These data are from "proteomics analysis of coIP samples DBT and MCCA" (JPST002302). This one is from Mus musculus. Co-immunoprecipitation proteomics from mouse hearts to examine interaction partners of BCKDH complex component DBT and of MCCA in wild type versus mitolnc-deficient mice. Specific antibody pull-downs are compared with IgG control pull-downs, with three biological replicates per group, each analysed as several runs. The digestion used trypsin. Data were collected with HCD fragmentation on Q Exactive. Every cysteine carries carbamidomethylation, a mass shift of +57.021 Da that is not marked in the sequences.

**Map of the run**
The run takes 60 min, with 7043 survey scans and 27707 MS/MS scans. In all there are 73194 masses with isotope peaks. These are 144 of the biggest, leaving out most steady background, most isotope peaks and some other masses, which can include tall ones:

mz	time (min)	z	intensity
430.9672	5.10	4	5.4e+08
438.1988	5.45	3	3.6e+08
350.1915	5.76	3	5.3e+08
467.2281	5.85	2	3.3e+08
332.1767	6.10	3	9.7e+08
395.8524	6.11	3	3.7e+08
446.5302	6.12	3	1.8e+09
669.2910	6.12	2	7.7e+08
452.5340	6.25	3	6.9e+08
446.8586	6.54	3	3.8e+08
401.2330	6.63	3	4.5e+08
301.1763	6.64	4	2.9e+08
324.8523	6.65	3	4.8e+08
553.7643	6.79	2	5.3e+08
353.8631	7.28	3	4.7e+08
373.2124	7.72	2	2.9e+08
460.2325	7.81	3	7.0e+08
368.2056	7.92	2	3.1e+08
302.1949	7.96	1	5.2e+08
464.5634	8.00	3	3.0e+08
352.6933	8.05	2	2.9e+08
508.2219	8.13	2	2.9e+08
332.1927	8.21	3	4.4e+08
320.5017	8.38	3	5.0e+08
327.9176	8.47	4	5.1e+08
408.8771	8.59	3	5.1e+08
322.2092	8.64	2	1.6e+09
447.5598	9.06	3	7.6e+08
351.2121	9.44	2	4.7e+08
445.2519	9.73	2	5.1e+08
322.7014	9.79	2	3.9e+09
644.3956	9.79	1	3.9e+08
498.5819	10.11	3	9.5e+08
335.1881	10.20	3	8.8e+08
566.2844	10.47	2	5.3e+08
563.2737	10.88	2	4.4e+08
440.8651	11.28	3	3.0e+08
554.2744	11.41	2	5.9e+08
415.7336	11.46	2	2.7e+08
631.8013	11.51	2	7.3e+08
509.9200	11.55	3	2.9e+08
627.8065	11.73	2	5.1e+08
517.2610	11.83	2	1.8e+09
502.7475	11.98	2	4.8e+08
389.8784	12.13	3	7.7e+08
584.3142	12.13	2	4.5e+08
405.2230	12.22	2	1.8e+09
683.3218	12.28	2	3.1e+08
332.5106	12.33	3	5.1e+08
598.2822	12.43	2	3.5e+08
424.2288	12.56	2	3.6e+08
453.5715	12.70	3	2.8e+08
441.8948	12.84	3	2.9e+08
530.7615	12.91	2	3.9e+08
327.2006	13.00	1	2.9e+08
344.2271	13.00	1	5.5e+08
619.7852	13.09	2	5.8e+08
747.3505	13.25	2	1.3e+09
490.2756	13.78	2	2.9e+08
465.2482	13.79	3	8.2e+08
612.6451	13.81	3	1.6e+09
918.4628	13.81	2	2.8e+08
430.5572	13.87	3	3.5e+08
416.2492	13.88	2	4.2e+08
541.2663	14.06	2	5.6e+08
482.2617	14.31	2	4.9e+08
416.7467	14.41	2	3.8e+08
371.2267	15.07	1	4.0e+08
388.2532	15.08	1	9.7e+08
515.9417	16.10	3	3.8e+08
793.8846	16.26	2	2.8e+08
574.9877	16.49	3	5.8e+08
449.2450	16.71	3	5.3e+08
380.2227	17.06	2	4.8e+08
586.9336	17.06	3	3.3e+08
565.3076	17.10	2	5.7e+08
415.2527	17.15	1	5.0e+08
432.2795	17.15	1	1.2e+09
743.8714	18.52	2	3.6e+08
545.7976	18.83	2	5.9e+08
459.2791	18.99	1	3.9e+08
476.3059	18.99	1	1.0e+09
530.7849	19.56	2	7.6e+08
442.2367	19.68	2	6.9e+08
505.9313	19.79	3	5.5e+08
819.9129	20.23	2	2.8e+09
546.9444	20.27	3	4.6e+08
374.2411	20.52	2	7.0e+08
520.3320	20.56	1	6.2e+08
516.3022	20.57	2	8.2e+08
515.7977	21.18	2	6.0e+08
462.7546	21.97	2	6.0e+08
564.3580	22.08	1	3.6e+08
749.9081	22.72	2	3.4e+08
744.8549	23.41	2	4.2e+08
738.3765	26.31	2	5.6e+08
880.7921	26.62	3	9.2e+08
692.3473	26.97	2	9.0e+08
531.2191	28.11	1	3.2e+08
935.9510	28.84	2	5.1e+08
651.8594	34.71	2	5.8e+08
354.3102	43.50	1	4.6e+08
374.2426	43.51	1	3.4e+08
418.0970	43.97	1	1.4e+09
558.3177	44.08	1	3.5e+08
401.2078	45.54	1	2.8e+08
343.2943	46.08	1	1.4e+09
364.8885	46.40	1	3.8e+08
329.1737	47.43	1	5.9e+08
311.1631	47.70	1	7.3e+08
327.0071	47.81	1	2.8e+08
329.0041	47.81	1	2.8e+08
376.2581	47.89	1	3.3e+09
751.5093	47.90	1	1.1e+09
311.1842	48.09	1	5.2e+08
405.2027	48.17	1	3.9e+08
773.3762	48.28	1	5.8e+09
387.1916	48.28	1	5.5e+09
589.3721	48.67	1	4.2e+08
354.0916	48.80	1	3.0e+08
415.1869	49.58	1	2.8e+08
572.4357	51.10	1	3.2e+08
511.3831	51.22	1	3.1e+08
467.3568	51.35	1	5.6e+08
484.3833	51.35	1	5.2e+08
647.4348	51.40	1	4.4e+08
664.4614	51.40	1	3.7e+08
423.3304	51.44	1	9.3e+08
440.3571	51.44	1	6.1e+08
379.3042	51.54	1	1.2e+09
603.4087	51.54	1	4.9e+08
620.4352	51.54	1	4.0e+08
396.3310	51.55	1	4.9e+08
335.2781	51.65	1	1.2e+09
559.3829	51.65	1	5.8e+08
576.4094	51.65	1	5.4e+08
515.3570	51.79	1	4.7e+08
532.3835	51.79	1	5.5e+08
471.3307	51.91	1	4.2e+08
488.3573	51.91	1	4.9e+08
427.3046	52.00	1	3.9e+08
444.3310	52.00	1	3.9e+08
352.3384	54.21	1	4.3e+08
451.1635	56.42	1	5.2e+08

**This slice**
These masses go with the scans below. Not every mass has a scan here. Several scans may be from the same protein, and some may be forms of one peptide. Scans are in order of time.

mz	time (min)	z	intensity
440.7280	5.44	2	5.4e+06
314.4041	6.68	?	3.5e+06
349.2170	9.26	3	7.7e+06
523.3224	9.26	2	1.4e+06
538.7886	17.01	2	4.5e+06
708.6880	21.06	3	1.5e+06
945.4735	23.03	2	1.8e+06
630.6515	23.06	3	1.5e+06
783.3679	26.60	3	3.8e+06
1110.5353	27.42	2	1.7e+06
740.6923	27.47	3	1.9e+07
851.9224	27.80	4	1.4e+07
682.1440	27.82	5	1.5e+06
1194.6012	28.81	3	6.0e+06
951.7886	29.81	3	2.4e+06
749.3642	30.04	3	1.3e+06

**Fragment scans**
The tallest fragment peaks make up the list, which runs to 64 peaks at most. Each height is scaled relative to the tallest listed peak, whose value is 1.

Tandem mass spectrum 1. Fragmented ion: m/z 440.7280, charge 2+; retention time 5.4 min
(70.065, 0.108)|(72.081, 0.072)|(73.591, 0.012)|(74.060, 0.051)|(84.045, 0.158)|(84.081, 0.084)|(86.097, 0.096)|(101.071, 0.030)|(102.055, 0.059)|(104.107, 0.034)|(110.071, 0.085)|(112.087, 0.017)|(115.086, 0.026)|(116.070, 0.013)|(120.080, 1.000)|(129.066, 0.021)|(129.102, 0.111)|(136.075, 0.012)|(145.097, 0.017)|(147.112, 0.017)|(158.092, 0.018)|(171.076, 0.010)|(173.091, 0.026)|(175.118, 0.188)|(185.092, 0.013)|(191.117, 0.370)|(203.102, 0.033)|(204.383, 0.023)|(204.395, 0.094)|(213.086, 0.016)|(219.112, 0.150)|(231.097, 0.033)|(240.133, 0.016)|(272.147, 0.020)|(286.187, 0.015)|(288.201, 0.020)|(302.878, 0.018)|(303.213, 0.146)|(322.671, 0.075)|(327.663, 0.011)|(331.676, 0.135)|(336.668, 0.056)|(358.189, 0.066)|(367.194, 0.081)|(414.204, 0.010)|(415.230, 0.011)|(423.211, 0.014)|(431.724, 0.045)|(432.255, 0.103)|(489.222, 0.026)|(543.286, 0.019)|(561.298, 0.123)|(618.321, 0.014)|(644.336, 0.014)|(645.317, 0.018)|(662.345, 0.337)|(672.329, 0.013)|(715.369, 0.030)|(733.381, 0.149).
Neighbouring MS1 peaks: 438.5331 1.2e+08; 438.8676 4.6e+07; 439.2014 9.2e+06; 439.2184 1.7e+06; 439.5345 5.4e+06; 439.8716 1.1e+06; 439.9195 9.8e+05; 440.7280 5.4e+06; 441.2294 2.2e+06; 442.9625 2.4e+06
Fragment annotation: [(175.118, "y1 +R"), (303.213, "y2 +K"), (432.255, "y3 +E"), (561.298, "y4 +E"), (662.345, "y5 +T"), (331.676, "y5^2"), (733.381, "y6 +A"), (367.194, "y6^2"), (219.112, "b2 +FA"), (158.092, "y1-17"), (286.187, "y2-17"), (415.230, "y3-17"), (543.286, "y4-18"), (272.147, "y4-18^2"), (644.336, "y5-18"), (645.317, "y5-17"), (322.671, "y5-18^2"), (715.369, "y6-18"), (358.189, "y6-18^2"), (191.117, "a2"), (431.724, "precursor-18^2"), (145.097, "internal AT-28"), (173.091, "internal AT"), (203.102, "internal TE-28"), (213.086, "internal TE-18"), (231.097, "internal TE"), (74.060, "immonium T"), (84.045, "immonium E-18"), (84.081, "immonium K-17"), (102.055, "immonium E"), (112.087, "immonium R-17"), (120.080, "immonium F")]
Likeliest peptide: FATEEKR (secure, 99%)
Source protein: Titin (Ttn, A2ASS6)

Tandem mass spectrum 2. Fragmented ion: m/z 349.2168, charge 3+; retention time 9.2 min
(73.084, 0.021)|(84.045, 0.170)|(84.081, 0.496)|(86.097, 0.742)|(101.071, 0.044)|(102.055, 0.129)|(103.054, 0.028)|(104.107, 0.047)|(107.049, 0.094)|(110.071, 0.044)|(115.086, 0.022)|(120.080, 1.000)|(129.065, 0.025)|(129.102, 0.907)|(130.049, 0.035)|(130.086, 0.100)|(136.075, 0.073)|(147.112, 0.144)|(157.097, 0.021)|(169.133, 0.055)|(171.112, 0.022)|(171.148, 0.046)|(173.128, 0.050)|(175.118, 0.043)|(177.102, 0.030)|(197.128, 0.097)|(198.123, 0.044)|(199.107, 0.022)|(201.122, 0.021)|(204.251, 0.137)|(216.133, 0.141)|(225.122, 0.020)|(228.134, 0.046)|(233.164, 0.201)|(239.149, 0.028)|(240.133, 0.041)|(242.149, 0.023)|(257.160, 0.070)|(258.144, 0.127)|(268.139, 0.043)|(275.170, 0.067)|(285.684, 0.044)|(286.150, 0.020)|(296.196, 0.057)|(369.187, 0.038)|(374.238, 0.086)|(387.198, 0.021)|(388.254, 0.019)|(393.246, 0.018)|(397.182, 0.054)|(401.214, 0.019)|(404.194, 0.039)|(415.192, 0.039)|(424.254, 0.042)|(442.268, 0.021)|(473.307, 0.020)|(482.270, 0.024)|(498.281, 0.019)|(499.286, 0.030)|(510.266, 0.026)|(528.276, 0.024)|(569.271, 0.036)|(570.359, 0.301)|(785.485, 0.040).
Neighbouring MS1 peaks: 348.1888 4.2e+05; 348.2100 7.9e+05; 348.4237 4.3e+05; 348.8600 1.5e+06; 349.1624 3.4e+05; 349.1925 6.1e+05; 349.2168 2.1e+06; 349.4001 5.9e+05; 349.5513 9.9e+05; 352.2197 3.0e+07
Fragment annotation: [(147.112, "y1 +K"), (275.170, "y2 +Q"), (374.238, "y3 +V"), (473.307, "y4 +V"), (570.359, "y5 +P"), (285.684, "y5^2"), (785.485, "y7 +SK"), (393.246, "y7^2"), (129.102, "y1-18"), (130.086, "y1-17"), (257.160, "y2-18"), (258.144, "y2-17"), (233.164, "a2"), (169.133, "internal PV-28"), (173.128, "internal IS-28"), (197.128, "internal PV"), (198.123, "internal SK-18"), (201.122, "internal IS"), (216.133, "internal SK"), (228.134, "internal VQ"), (296.196, "internal PVV"), (424.254, "internal PVVQ"), (84.045, "immonium Q-17"), (84.081, "immonium K-17"), (86.097, "immonium L/I"), (101.071, "immonium Q"), (120.080, "immonium F")]
Likeliest peptide: FISKPVVQK (secure, 99%)
Source protein: Titin (Ttn, A2ASS6)

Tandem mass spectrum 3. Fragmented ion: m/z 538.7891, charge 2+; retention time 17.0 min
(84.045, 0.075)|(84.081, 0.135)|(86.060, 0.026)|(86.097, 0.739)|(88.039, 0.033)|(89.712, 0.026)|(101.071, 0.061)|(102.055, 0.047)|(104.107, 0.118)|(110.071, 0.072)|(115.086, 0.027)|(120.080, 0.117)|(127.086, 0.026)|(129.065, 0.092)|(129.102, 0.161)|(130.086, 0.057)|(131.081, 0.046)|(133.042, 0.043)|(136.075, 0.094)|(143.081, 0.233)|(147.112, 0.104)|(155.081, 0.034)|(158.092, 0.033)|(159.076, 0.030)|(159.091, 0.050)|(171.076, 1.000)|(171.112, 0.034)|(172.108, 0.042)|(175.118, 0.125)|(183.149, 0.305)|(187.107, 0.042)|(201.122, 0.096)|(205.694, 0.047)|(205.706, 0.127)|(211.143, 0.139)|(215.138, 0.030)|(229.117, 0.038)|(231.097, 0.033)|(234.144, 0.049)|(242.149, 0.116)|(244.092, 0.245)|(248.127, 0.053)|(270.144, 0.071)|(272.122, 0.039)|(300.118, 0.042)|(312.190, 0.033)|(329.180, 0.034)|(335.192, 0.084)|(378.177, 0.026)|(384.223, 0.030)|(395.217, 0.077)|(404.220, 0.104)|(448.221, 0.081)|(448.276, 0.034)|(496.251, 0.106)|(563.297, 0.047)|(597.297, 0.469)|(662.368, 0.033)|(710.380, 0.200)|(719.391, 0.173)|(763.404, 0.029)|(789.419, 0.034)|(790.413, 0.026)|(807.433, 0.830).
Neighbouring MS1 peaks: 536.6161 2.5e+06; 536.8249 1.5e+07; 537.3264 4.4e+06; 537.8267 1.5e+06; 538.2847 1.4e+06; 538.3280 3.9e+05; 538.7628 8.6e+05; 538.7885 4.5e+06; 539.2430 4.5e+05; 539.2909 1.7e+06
Fragment annotation: [(175.118, "y1 +R"), (496.251, "y4 +TGY"), (597.297, "y5 +T"), (710.380, "y6 +L"), (807.433, "y7 +P"), (404.220, "y7^2"), (171.076, "b2 +(+26.02)-SG"), (270.144, "b3 +V"), (158.092, "y1-17"), (378.177, "y3-17"), (789.419, "y7-18"), (790.413, "y7-17"), (395.217, "y7-18^2"), (86.060, "a1"), (143.081, "a2"), (242.149, "a3"), (131.081, "internal TG-28"), (159.076, "internal TG"), (183.149, "internal PL-28"), (211.143, "internal PL"), (215.138, "internal LT"), (312.190, "internal PLT"), (86.097, "immonium L/I"), (136.075, "immonium Y")]
Likeliest peptide: (+26.02)-SGVPLTTGYR (favoured, 80%); alternatively something unlisted (outside chance, 20%)
Source protein: Titin (Ttn, A2ASS6), if the peptide is right

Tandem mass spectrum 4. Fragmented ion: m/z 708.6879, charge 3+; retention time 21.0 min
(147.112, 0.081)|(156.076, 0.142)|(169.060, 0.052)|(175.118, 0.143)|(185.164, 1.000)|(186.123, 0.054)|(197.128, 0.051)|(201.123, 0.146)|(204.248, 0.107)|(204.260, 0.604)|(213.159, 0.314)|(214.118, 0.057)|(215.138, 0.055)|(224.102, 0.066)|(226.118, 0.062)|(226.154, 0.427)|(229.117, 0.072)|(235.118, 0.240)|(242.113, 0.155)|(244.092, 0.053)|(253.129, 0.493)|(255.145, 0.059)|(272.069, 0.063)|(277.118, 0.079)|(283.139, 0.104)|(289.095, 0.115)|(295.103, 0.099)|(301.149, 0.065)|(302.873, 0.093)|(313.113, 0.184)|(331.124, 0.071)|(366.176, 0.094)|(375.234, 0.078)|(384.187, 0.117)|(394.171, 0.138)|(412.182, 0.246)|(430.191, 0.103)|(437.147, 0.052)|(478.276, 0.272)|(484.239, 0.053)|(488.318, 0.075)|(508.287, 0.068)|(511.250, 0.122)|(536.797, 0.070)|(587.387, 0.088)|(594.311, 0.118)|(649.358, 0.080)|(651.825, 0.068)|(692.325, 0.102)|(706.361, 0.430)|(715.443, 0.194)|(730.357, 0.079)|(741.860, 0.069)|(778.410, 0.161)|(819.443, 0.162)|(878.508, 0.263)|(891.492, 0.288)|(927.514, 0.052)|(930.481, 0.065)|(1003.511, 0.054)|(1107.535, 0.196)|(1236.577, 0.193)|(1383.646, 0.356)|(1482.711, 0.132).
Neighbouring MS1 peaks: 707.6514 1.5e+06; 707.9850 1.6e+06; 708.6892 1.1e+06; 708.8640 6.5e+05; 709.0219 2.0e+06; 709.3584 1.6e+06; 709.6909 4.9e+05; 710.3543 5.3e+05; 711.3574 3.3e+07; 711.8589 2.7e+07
Fragment annotation: [(156.076, "y1 +H"), (253.129, "y2 +P"), (478.276, "y4 +PK"), (706.361, "y7 +GGN"), (819.443, "y8 +I"), (1107.535, "y10 +CQ"), (1236.577, "y11 +E"), (1383.646, "y12 +F"), (692.325, "y12^2"), (1482.711, "y13 +V"), (741.860, "y13^2"), (213.159, "b2 +LV"), (235.118, "y2-18"), (930.481, "y9-17"), (185.164, "a2"), (244.092, "internal EGG"), (301.149, "internal GGSV"), (331.124, "internal EGGS"), (437.147, "internal FEC")]
Likeliest peptide: LVEGGSVVFECQIGGNPKPH (secure, 99%)
Source protein: Titin (Ttn, A2ASS6)

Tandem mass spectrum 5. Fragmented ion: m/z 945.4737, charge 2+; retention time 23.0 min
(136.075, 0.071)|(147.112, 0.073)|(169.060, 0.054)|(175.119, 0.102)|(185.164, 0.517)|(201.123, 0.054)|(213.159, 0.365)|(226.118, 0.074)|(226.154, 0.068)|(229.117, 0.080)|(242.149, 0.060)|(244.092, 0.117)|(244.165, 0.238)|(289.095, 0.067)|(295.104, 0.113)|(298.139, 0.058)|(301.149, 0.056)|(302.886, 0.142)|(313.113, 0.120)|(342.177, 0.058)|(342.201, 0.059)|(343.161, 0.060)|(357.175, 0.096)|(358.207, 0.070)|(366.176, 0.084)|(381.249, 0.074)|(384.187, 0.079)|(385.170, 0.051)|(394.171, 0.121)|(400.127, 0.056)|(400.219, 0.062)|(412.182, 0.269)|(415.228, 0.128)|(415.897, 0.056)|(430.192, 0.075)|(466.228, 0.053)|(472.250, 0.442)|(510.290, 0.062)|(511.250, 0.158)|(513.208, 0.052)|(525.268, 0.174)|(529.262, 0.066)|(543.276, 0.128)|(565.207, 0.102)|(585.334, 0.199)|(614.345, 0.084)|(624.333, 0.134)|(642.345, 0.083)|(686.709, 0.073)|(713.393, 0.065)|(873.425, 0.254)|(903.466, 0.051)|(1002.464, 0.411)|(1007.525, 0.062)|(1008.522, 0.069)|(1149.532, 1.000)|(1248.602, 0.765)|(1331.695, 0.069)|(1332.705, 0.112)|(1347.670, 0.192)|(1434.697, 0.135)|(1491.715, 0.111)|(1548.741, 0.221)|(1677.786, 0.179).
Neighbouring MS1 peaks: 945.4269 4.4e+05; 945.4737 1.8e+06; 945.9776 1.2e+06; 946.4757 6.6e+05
Relative to scan 4, this peptide measures about 234.11 Da lighter. Shared peaks include that scan's b2. Shifted by that mass: scan 4's y4 to 244.165 (y2 here), y7 to 472.250 (y5 here), y8 to 585.334 (y6 here), y10 to 873.425 (y8 here), y11 to 1002.464 (y9 here).
Fragment annotation: [(147.112, "y1 +K"), (244.165, "y2 +P"), (358.207, "y3 +N"), (415.228, "y4 +G"), (472.250, "y5 +G"), (585.334, "y6 +I"), (713.393, "y7 +Q"), (873.425, "y8 +C"), (1002.464, "y9 +E"), (1149.532, "y10 +F"), (1248.602, "y11 +V"), (1347.670, "y12 +V"), (1434.697, "y13 +S"), (1491.715, "y14 +G"), (1548.741, "y15 +G"), (1677.786, "y16 +E"), (213.159, "b2 +LV"), (342.201, "b3 +E"), (543.276, "b6 +GGS"), (642.345, "b7 +V"), (226.154, "y2-18"), (525.268, "b6-18"), (624.333, "b7-18"), (185.164, "a2"), (614.345, "a7"), (201.123, "internal VE-28"), (229.117, "internal VE"), (242.149, "internal QI"), (244.092, "internal EGG"), (289.095, "internal CQ"), (301.149, "internal GGSV"), (342.177, "internal IGGN"), (343.161, "internal VEGG"), (565.207, "internal FECQ")]
Likeliest peptide: LVEGGSVVFECQIGGNPK (secure, 99%)
Source protein: Titin (Ttn, A2ASS6)

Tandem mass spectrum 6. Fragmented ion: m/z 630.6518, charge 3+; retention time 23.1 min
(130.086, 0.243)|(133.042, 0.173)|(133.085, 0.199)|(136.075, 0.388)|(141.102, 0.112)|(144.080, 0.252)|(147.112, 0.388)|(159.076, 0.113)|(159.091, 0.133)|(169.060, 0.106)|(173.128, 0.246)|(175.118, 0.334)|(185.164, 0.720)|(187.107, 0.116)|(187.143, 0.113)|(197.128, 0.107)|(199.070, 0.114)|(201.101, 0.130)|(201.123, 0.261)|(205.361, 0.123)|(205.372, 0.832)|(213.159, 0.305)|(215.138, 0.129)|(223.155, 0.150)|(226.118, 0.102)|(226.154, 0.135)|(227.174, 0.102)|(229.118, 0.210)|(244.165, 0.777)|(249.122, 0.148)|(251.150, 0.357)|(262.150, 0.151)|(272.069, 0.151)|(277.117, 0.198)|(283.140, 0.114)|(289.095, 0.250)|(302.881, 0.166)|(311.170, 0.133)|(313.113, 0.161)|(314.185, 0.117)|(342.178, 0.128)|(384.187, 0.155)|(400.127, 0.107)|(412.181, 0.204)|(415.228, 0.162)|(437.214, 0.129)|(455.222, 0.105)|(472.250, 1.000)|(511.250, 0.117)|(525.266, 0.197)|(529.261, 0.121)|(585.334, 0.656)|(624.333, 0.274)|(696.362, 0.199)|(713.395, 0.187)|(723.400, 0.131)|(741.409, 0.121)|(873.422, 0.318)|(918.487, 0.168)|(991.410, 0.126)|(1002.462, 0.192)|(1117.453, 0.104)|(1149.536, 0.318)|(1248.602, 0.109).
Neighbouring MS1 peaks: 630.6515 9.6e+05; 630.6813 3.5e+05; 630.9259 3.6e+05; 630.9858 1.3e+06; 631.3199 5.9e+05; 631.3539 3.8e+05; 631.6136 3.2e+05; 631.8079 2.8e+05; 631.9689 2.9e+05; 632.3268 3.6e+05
The same neutral mass as scan 5, in a different charge state and at about the same time. The peaks in common include scan 5's y4, y5, y6, y7, y8, y9, y10 and y11.
Fragment annotation: [(147.112, "y1 +K"), (244.165, "y2 +P"), (415.228, "y4 +GN"), (472.250, "y5 +G"), (585.334, "y6 +I"), (713.395, "y7 +Q"), (873.422, "y8 +C"), (437.214, "y8^2"), (1002.462, "y9 +E"), (1149.536, "y10 +F"), (1248.602, "y11 +V"), (213.159, "b2 +LV"), (741.409, "b8"), (130.086, "y1-17"), (226.154, "y2-18"), (455.222, "y5-17"), (696.362, "y7-17"), (525.266, "b6-18"), (624.333, "b7-18"), (723.400, "b8-18"), (185.164, "a2"), (187.107, "internal SV"), (201.123, "internal VE-28"), (229.118, "internal VE"), (249.122, "internal FE-28"), (277.117, "internal FE"), (289.095, "internal CQ"), (342.178, "internal IGGN"), (133.042, "immonium C(cam)")]
Likeliest peptide: LVEGGSVVFECQIGGNPK (secure, 99%)
Source protein: Titin (Ttn, A2ASS6)

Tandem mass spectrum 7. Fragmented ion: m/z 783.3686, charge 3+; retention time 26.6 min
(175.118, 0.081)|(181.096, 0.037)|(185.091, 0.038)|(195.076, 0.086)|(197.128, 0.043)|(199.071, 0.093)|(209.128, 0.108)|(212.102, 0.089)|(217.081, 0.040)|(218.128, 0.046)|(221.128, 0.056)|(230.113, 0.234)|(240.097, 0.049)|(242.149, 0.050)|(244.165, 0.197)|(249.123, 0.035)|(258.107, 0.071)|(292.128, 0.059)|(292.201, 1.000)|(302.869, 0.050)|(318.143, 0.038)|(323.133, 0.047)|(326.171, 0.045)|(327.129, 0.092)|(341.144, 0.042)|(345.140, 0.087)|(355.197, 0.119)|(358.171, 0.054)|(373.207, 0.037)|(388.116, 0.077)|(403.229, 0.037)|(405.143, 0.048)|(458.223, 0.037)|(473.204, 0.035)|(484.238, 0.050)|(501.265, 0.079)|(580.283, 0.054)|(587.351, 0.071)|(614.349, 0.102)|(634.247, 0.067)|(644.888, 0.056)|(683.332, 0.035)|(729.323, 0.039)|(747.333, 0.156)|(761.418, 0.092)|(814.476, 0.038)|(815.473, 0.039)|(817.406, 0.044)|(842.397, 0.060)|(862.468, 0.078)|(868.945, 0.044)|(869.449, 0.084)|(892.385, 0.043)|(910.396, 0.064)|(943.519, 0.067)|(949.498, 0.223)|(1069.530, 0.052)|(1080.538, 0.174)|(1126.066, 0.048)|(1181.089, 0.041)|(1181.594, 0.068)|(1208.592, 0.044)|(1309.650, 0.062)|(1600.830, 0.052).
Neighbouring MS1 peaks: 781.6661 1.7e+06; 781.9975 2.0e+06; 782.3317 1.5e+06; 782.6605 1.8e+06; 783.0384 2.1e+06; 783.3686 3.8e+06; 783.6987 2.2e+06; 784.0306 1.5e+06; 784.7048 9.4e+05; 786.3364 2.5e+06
Fragment annotation: [(244.165, "y2 +PK"), (373.207, "y3 +E"), (501.265, "y4 +Q"), (614.349, "y5 +I"), (761.418, "y6 +F"), (862.468, "y7 +T"), (949.498, "y8 +S"), (1080.538, "y9 +M"), (1208.592, "y10 +Q"), (1309.650, "y11 +T"), (230.113, "b2 +TQ"), (358.171, "b3 +Q"), (634.247, "b5 +EM(+15.99)"), (747.333, "b6 +L"), (910.396, "b7 +Y"), (355.197, "y3-18"), (484.238, "y4-17"), (212.102, "b2-18"), (341.144, "b3-17"), (683.332, "b6-64"), (729.323, "b6-18"), (892.385, "b7-18"), (405.143, "internal QEM(+15.99)")]
Likeliest peptide: TQQEM(+15.99)LYQTQMSTFIQEPK picked at isotope +1 (secure, 99%)
Source protein: Titin (Ttn, A2ASS6)

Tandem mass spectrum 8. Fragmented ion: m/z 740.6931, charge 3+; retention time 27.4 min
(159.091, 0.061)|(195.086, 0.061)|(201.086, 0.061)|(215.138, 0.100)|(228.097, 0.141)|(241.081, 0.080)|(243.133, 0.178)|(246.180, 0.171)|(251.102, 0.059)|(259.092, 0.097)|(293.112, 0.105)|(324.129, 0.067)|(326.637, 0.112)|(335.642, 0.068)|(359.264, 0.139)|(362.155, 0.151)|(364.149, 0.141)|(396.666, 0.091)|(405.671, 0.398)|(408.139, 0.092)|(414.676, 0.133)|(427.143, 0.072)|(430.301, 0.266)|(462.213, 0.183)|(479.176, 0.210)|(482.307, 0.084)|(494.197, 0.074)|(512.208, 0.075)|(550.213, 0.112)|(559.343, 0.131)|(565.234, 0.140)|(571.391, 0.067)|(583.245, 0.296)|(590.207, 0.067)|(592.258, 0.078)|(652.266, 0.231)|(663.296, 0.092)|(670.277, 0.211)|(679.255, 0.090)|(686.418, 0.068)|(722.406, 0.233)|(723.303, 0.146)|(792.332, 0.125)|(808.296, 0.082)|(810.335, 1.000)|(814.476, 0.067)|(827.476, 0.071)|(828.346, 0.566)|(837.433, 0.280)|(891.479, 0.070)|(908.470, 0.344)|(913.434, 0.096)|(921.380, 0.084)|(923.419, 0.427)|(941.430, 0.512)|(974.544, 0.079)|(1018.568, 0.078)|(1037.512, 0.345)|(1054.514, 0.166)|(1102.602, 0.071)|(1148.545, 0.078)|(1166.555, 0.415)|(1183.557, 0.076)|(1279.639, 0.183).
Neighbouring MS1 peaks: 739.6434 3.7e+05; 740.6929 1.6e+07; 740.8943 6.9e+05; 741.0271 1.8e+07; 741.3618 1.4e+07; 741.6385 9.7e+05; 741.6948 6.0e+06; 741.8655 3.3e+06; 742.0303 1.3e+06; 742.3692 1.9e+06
Fragment annotation: [(246.180, "y2 +VK"), (359.264, "y3 +L"), (430.301, "y4 +A"), (559.343, "y5 +E"), (722.406, "y6 +Y"), (837.433, "y7 +D"), (908.470, "y8 +A"), (1037.512, "y9 +E"), (1166.555, "y10 +E"), (1279.639, "y11 +L"), (195.086, "b2 +HG"), (324.129, "b3 +E"), (512.208, "b5 +TS"), (583.245, "b6 +A"), (670.277, "b7 +S"), (335.642, "b7^2"), (828.346, "b9 +AS"), (414.676, "b9^2"), (941.430, "b10 +L"), (1054.514, "b11 +L"), (1183.557, "b12 +E"), (1148.545, "y10-18"), (494.197, "b5-18"), (565.234, "b6-18"), (652.266, "b7-18"), (326.637, "b7-18^2"), (723.303, "b8-18"), (362.155, "b8-18^2"), (810.335, "b9-18"), (405.671, "b9-18^2"), (923.419, "b10-18"), (462.213, "b10-18^2"), (913.434, "a10"), (201.086, "internal EA"), (215.138, "internal LE-28"), (241.081, "internal EE-18"), (243.133, "internal LE"), (259.092, "internal EE"), (293.112, "internal YE"), (364.149, "internal YEA"), (408.139, "internal DYE"), (479.176, "internal EADY")]
Likeliest peptide: HGETSASASLLEEADYEALVK (secure, 99%)
Source protein: Titin (Ttn, A2ASS6)

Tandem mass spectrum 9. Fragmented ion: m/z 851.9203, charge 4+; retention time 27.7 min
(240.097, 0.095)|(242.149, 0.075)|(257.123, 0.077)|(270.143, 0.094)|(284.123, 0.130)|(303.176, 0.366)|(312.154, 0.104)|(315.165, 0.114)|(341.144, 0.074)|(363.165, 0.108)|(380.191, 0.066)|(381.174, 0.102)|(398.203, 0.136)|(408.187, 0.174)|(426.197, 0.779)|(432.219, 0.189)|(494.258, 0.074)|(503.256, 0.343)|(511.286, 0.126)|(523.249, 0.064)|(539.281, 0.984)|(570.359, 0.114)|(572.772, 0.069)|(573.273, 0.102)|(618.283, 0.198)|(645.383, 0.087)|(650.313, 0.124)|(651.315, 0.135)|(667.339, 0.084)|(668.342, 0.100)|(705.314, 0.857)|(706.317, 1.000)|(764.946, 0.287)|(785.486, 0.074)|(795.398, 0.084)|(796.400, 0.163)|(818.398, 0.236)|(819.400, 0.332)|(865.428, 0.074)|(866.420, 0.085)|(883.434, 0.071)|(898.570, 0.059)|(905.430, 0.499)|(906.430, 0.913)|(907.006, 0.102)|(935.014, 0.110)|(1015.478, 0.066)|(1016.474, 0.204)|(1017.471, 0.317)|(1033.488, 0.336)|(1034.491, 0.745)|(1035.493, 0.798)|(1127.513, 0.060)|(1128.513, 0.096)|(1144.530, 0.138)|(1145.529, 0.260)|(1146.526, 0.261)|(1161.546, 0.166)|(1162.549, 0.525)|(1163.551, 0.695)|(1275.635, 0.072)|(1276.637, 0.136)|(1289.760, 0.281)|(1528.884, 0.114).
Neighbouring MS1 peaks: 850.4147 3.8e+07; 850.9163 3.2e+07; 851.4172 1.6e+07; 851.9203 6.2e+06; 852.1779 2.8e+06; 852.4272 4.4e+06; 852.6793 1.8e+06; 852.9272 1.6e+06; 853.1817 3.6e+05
Fragment annotation: [(570.359, "y5"), (785.486, "y7 +SK"), (898.570, "y8 +I"), (1289.760, "y11 +PFF"), (645.383, "y11^2"), (1528.884, "y14 +PAA"), (764.946, "y14^2"), (935.014, "y18^2"), (1144.530, "b11-64")]
Likeliest peptide: DVVM(+15.99)TDTSITEEQAGPGEPAAPFFISKPVVQK (uncertain, 60%); alternatively something unlisted (uncertain, 40%)
Source protein: Titin (Ttn, A2ASS6), if the peptide is right

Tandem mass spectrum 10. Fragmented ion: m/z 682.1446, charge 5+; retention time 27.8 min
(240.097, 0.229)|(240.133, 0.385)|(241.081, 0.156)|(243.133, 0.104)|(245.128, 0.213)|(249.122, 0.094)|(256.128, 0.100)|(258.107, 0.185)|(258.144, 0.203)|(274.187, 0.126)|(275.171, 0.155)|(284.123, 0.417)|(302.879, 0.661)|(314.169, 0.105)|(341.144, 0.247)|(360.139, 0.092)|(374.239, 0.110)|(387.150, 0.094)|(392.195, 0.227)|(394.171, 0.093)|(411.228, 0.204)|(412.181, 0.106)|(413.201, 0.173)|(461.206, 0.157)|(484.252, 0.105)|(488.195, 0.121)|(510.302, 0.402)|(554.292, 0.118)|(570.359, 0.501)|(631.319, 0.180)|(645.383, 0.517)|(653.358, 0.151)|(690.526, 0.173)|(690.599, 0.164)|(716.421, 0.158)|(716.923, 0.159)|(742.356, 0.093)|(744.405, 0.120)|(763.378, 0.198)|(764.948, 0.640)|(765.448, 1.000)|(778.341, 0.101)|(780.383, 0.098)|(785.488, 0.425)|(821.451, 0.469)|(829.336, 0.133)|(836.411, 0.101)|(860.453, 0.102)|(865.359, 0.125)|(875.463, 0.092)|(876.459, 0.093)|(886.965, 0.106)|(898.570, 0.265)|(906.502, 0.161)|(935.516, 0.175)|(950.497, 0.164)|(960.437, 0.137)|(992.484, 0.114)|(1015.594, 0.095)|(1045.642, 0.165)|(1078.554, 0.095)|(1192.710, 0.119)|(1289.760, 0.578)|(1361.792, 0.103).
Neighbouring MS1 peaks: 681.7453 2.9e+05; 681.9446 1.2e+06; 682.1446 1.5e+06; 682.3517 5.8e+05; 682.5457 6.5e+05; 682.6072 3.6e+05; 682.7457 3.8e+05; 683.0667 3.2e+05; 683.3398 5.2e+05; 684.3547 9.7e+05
Fragment annotation: [(275.171, "y2 +QK"), (374.239, "y3 +V"), (570.359, "y5 +PV"), (785.488, "y7 +SK"), (898.570, "y8 +I"), (1045.642, "y9 +F"), (1192.710, "y10 +F"), (1289.760, "y11 +P"), (645.383, "y11^2"), (716.421, "y13^2 +AA"), (764.948, "y14^2 +P"), (510.302, "y14^3"), (906.502, "y17^2 +PGE"), (876.459, "y25^3"), (314.169, "b3 +DVV"), (461.206, "b4 +M(+15.99)"), (865.359, "b8"), (258.144, "y2-17"), (960.437, "b9-18"), (240.133, "internal PAA"), (284.123, "internal PGE"), (341.144, "internal GPGE"), (360.139, "internal TEE"), (387.150, "internal EEQ"), (392.195, "internal PFF"), (484.252, "internal PAAPF"), (488.195, "internal TEEQ"), (631.319, "internal PAAPFF"), (716.923, "y13^2 iso1"), (765.448, "y14^2 iso1")]
Likeliest peptide: DVVM(+15.99)TDTSITEEQAGPGEPAAPFFISKPVVQK picked at isotope +2 (probable, 90%)
Source protein: Titin (Ttn, A2ASS6)

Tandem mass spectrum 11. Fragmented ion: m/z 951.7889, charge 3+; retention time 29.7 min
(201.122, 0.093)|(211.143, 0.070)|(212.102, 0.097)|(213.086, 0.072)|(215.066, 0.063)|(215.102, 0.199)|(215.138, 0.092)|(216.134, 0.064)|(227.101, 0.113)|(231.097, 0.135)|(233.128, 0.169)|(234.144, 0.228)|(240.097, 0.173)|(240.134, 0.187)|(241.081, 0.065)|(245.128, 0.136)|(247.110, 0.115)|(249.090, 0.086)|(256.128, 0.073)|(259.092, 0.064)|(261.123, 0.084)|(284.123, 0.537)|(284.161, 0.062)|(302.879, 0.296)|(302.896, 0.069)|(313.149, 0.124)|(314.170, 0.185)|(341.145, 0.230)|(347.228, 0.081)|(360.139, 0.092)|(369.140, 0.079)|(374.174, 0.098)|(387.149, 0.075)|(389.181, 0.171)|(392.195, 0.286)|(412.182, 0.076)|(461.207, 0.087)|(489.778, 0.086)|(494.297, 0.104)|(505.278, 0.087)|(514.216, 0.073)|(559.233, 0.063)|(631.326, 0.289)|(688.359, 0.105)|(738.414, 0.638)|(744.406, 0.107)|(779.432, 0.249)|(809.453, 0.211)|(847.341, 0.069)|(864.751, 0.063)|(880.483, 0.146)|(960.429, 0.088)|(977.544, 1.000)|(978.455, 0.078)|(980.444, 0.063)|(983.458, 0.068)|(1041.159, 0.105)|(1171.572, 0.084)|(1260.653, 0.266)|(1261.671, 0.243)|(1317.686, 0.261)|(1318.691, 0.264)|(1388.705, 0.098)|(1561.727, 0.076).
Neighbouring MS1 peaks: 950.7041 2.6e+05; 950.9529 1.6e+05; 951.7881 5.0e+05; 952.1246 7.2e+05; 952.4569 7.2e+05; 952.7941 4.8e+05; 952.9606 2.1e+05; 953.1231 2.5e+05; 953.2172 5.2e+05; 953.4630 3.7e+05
Fragment annotation: [(234.144, "y2 +SK"), (347.228, "y3 +I"), (494.297, "y4 +F"), (738.414, "y6 +PF"), (809.453, "y7 +A"), (880.483, "y8 +A"), (977.544, "y9 +P"), (1260.653, "y12 +PGE"), (1317.686, "y13 +G"), (1388.705, "y14 +A"), (215.102, "b2 +DV"), (314.170, "b3 +V"), (461.207, "b4 +M(+15.99)"), (978.455, "b9"), (216.134, "y2-18"), (847.341, "b8-18"), (960.429, "b9-18"), (212.102, "internal GPG"), (240.134, "internal PAA"), (284.123, "internal PGE"), (341.145, "internal GPGE"), (360.139, "internal TEE"), (369.140, "internal EEQ-18"), (387.149, "internal EEQ"), (392.195, "internal PFF"), (505.278, "internal PFFI"), (631.326, "internal PAAPFF"), (1318.691, "y13 iso1")]
Likeliest peptide: DVVM(+15.99)TDTSITEEQAGPGEPAAPFFISK (secure, 99%)
Source protein: Titin (Ttn, A2ASS6)

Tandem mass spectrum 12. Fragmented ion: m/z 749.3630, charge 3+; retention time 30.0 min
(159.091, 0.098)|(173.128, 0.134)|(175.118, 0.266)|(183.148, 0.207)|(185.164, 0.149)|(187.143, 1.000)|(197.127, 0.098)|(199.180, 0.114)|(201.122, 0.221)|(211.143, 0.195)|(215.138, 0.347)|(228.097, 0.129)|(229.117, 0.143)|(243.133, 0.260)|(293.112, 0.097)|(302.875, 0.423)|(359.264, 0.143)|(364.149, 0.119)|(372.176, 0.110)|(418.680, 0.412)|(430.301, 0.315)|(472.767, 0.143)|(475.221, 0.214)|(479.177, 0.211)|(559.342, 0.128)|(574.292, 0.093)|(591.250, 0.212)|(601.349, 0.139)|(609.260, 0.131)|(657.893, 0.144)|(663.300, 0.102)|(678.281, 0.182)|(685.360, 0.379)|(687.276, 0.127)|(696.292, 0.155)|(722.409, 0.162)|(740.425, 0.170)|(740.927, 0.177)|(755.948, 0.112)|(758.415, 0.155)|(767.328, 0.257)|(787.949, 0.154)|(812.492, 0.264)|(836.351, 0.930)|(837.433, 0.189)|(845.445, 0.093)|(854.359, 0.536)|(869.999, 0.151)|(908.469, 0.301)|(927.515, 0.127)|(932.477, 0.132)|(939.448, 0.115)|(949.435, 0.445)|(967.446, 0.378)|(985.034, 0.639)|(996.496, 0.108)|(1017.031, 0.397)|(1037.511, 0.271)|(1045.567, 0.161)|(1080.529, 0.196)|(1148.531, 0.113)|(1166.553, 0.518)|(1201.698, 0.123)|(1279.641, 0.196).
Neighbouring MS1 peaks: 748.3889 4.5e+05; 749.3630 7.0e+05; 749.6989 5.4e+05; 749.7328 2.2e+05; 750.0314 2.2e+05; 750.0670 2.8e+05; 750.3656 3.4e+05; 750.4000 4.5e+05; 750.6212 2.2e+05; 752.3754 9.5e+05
Compared with scan 8, the neutral mass is about 26.01 Da heavier. Shared peaks include that scan's y4, y5, y6, y7, y8, y9, y10 and y11. Moved by the same mass: scan 8's b6 to 609.260, b7 to 696.292, b9 to 854.359, b10 to 967.446, b11 to 1080.529.
Fragment annotation: [(359.264, "y3 +LVK"), (430.301, "y4 +A"), (559.342, "y5 +E"), (722.409, "y6 +Y"), (837.433, "y7 +D"), (908.469, "y8 +A"), (1037.511, "y9 +E"), (1166.553, "y10 +E"), (1279.641, "y11 +L"), (609.260, "b6"), (696.292, "b7 +S"), (767.328, "b8 +A"), (854.359, "b9 +S"), (967.446, "b10 +L"), (1080.529, "b11 +L"), (591.250, "b6-18"), (678.281, "b7-18"), (836.351, "b9-18"), (418.680, "b9-18^2"), (949.435, "b10-18"), (475.221, "b10-18^2"), (939.448, "a10"), (173.128, "internal SL-28"), (201.122, "internal SL"), (215.138, "internal LE-28"), (243.133, "internal LE"), (293.112, "internal YE"), (364.149, "internal YEA"), (372.176, "internal LEE"), (479.177, "internal EADY")]
Likeliest peptide: (+26.02)-HGETSASASLLEEADYEALVK (uncertain, 50%); alternatively something unlisted (uncertain, 50%)
Source protein: Titin (Ttn, A2ASS6), if the peptide is right

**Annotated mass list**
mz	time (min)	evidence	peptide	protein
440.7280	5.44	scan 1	FATEEKR	Ttn
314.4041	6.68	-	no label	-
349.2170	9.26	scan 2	FISKPVVQK	Ttn
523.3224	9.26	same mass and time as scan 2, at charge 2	FISKPVVQK	Ttn
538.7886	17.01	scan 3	(+26.02)-SGVPLTTGYR (uncertain)	Ttn, if the peptide is right
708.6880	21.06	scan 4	LVEGGSVVFECQIGGNPKPH	Ttn
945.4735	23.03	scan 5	LVEGGSVVFECQIGGNPK	Ttn
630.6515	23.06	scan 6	LVEGGSVVFECQIGGNPK	Ttn
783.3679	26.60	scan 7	TQQEM(+15.99)LYQTQMSTFIQEPK picked at isotope +1	Ttn
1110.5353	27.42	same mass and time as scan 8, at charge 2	HGETSASASLLEEADYEALVK	Ttn
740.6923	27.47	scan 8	HGETSASASLLEEADYEALVK	Ttn
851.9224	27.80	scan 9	DVVM(+15.99)TDTSITEEQAGPGEPAAPFFISKPVVQK (uncertain)	Ttn, if the peptide is right
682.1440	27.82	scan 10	DVVM(+15.99)TDTSITEEQAGPGEPAAPFFISKPVVQK picked at isotope +2	Ttn
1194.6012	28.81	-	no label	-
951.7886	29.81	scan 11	DVVM(+15.99)TDTSITEEQAGPGEPAAPFFISK	Ttn
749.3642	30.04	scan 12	(+26.02)-HGETSASASLLEEADYEALVK (uncertain)	Ttn, if the peptide is right

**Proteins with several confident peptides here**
- Scans 1, 2, 4, 5, 6, 7, 8, 10 and 11: 8 peptides of Titin (Ttn, A2ASS6). These scans cover residues 1051-1057, 1063-1114 and 1164-1203 of its 35213 residues. Scans 3, 9 and 12 may belong here too.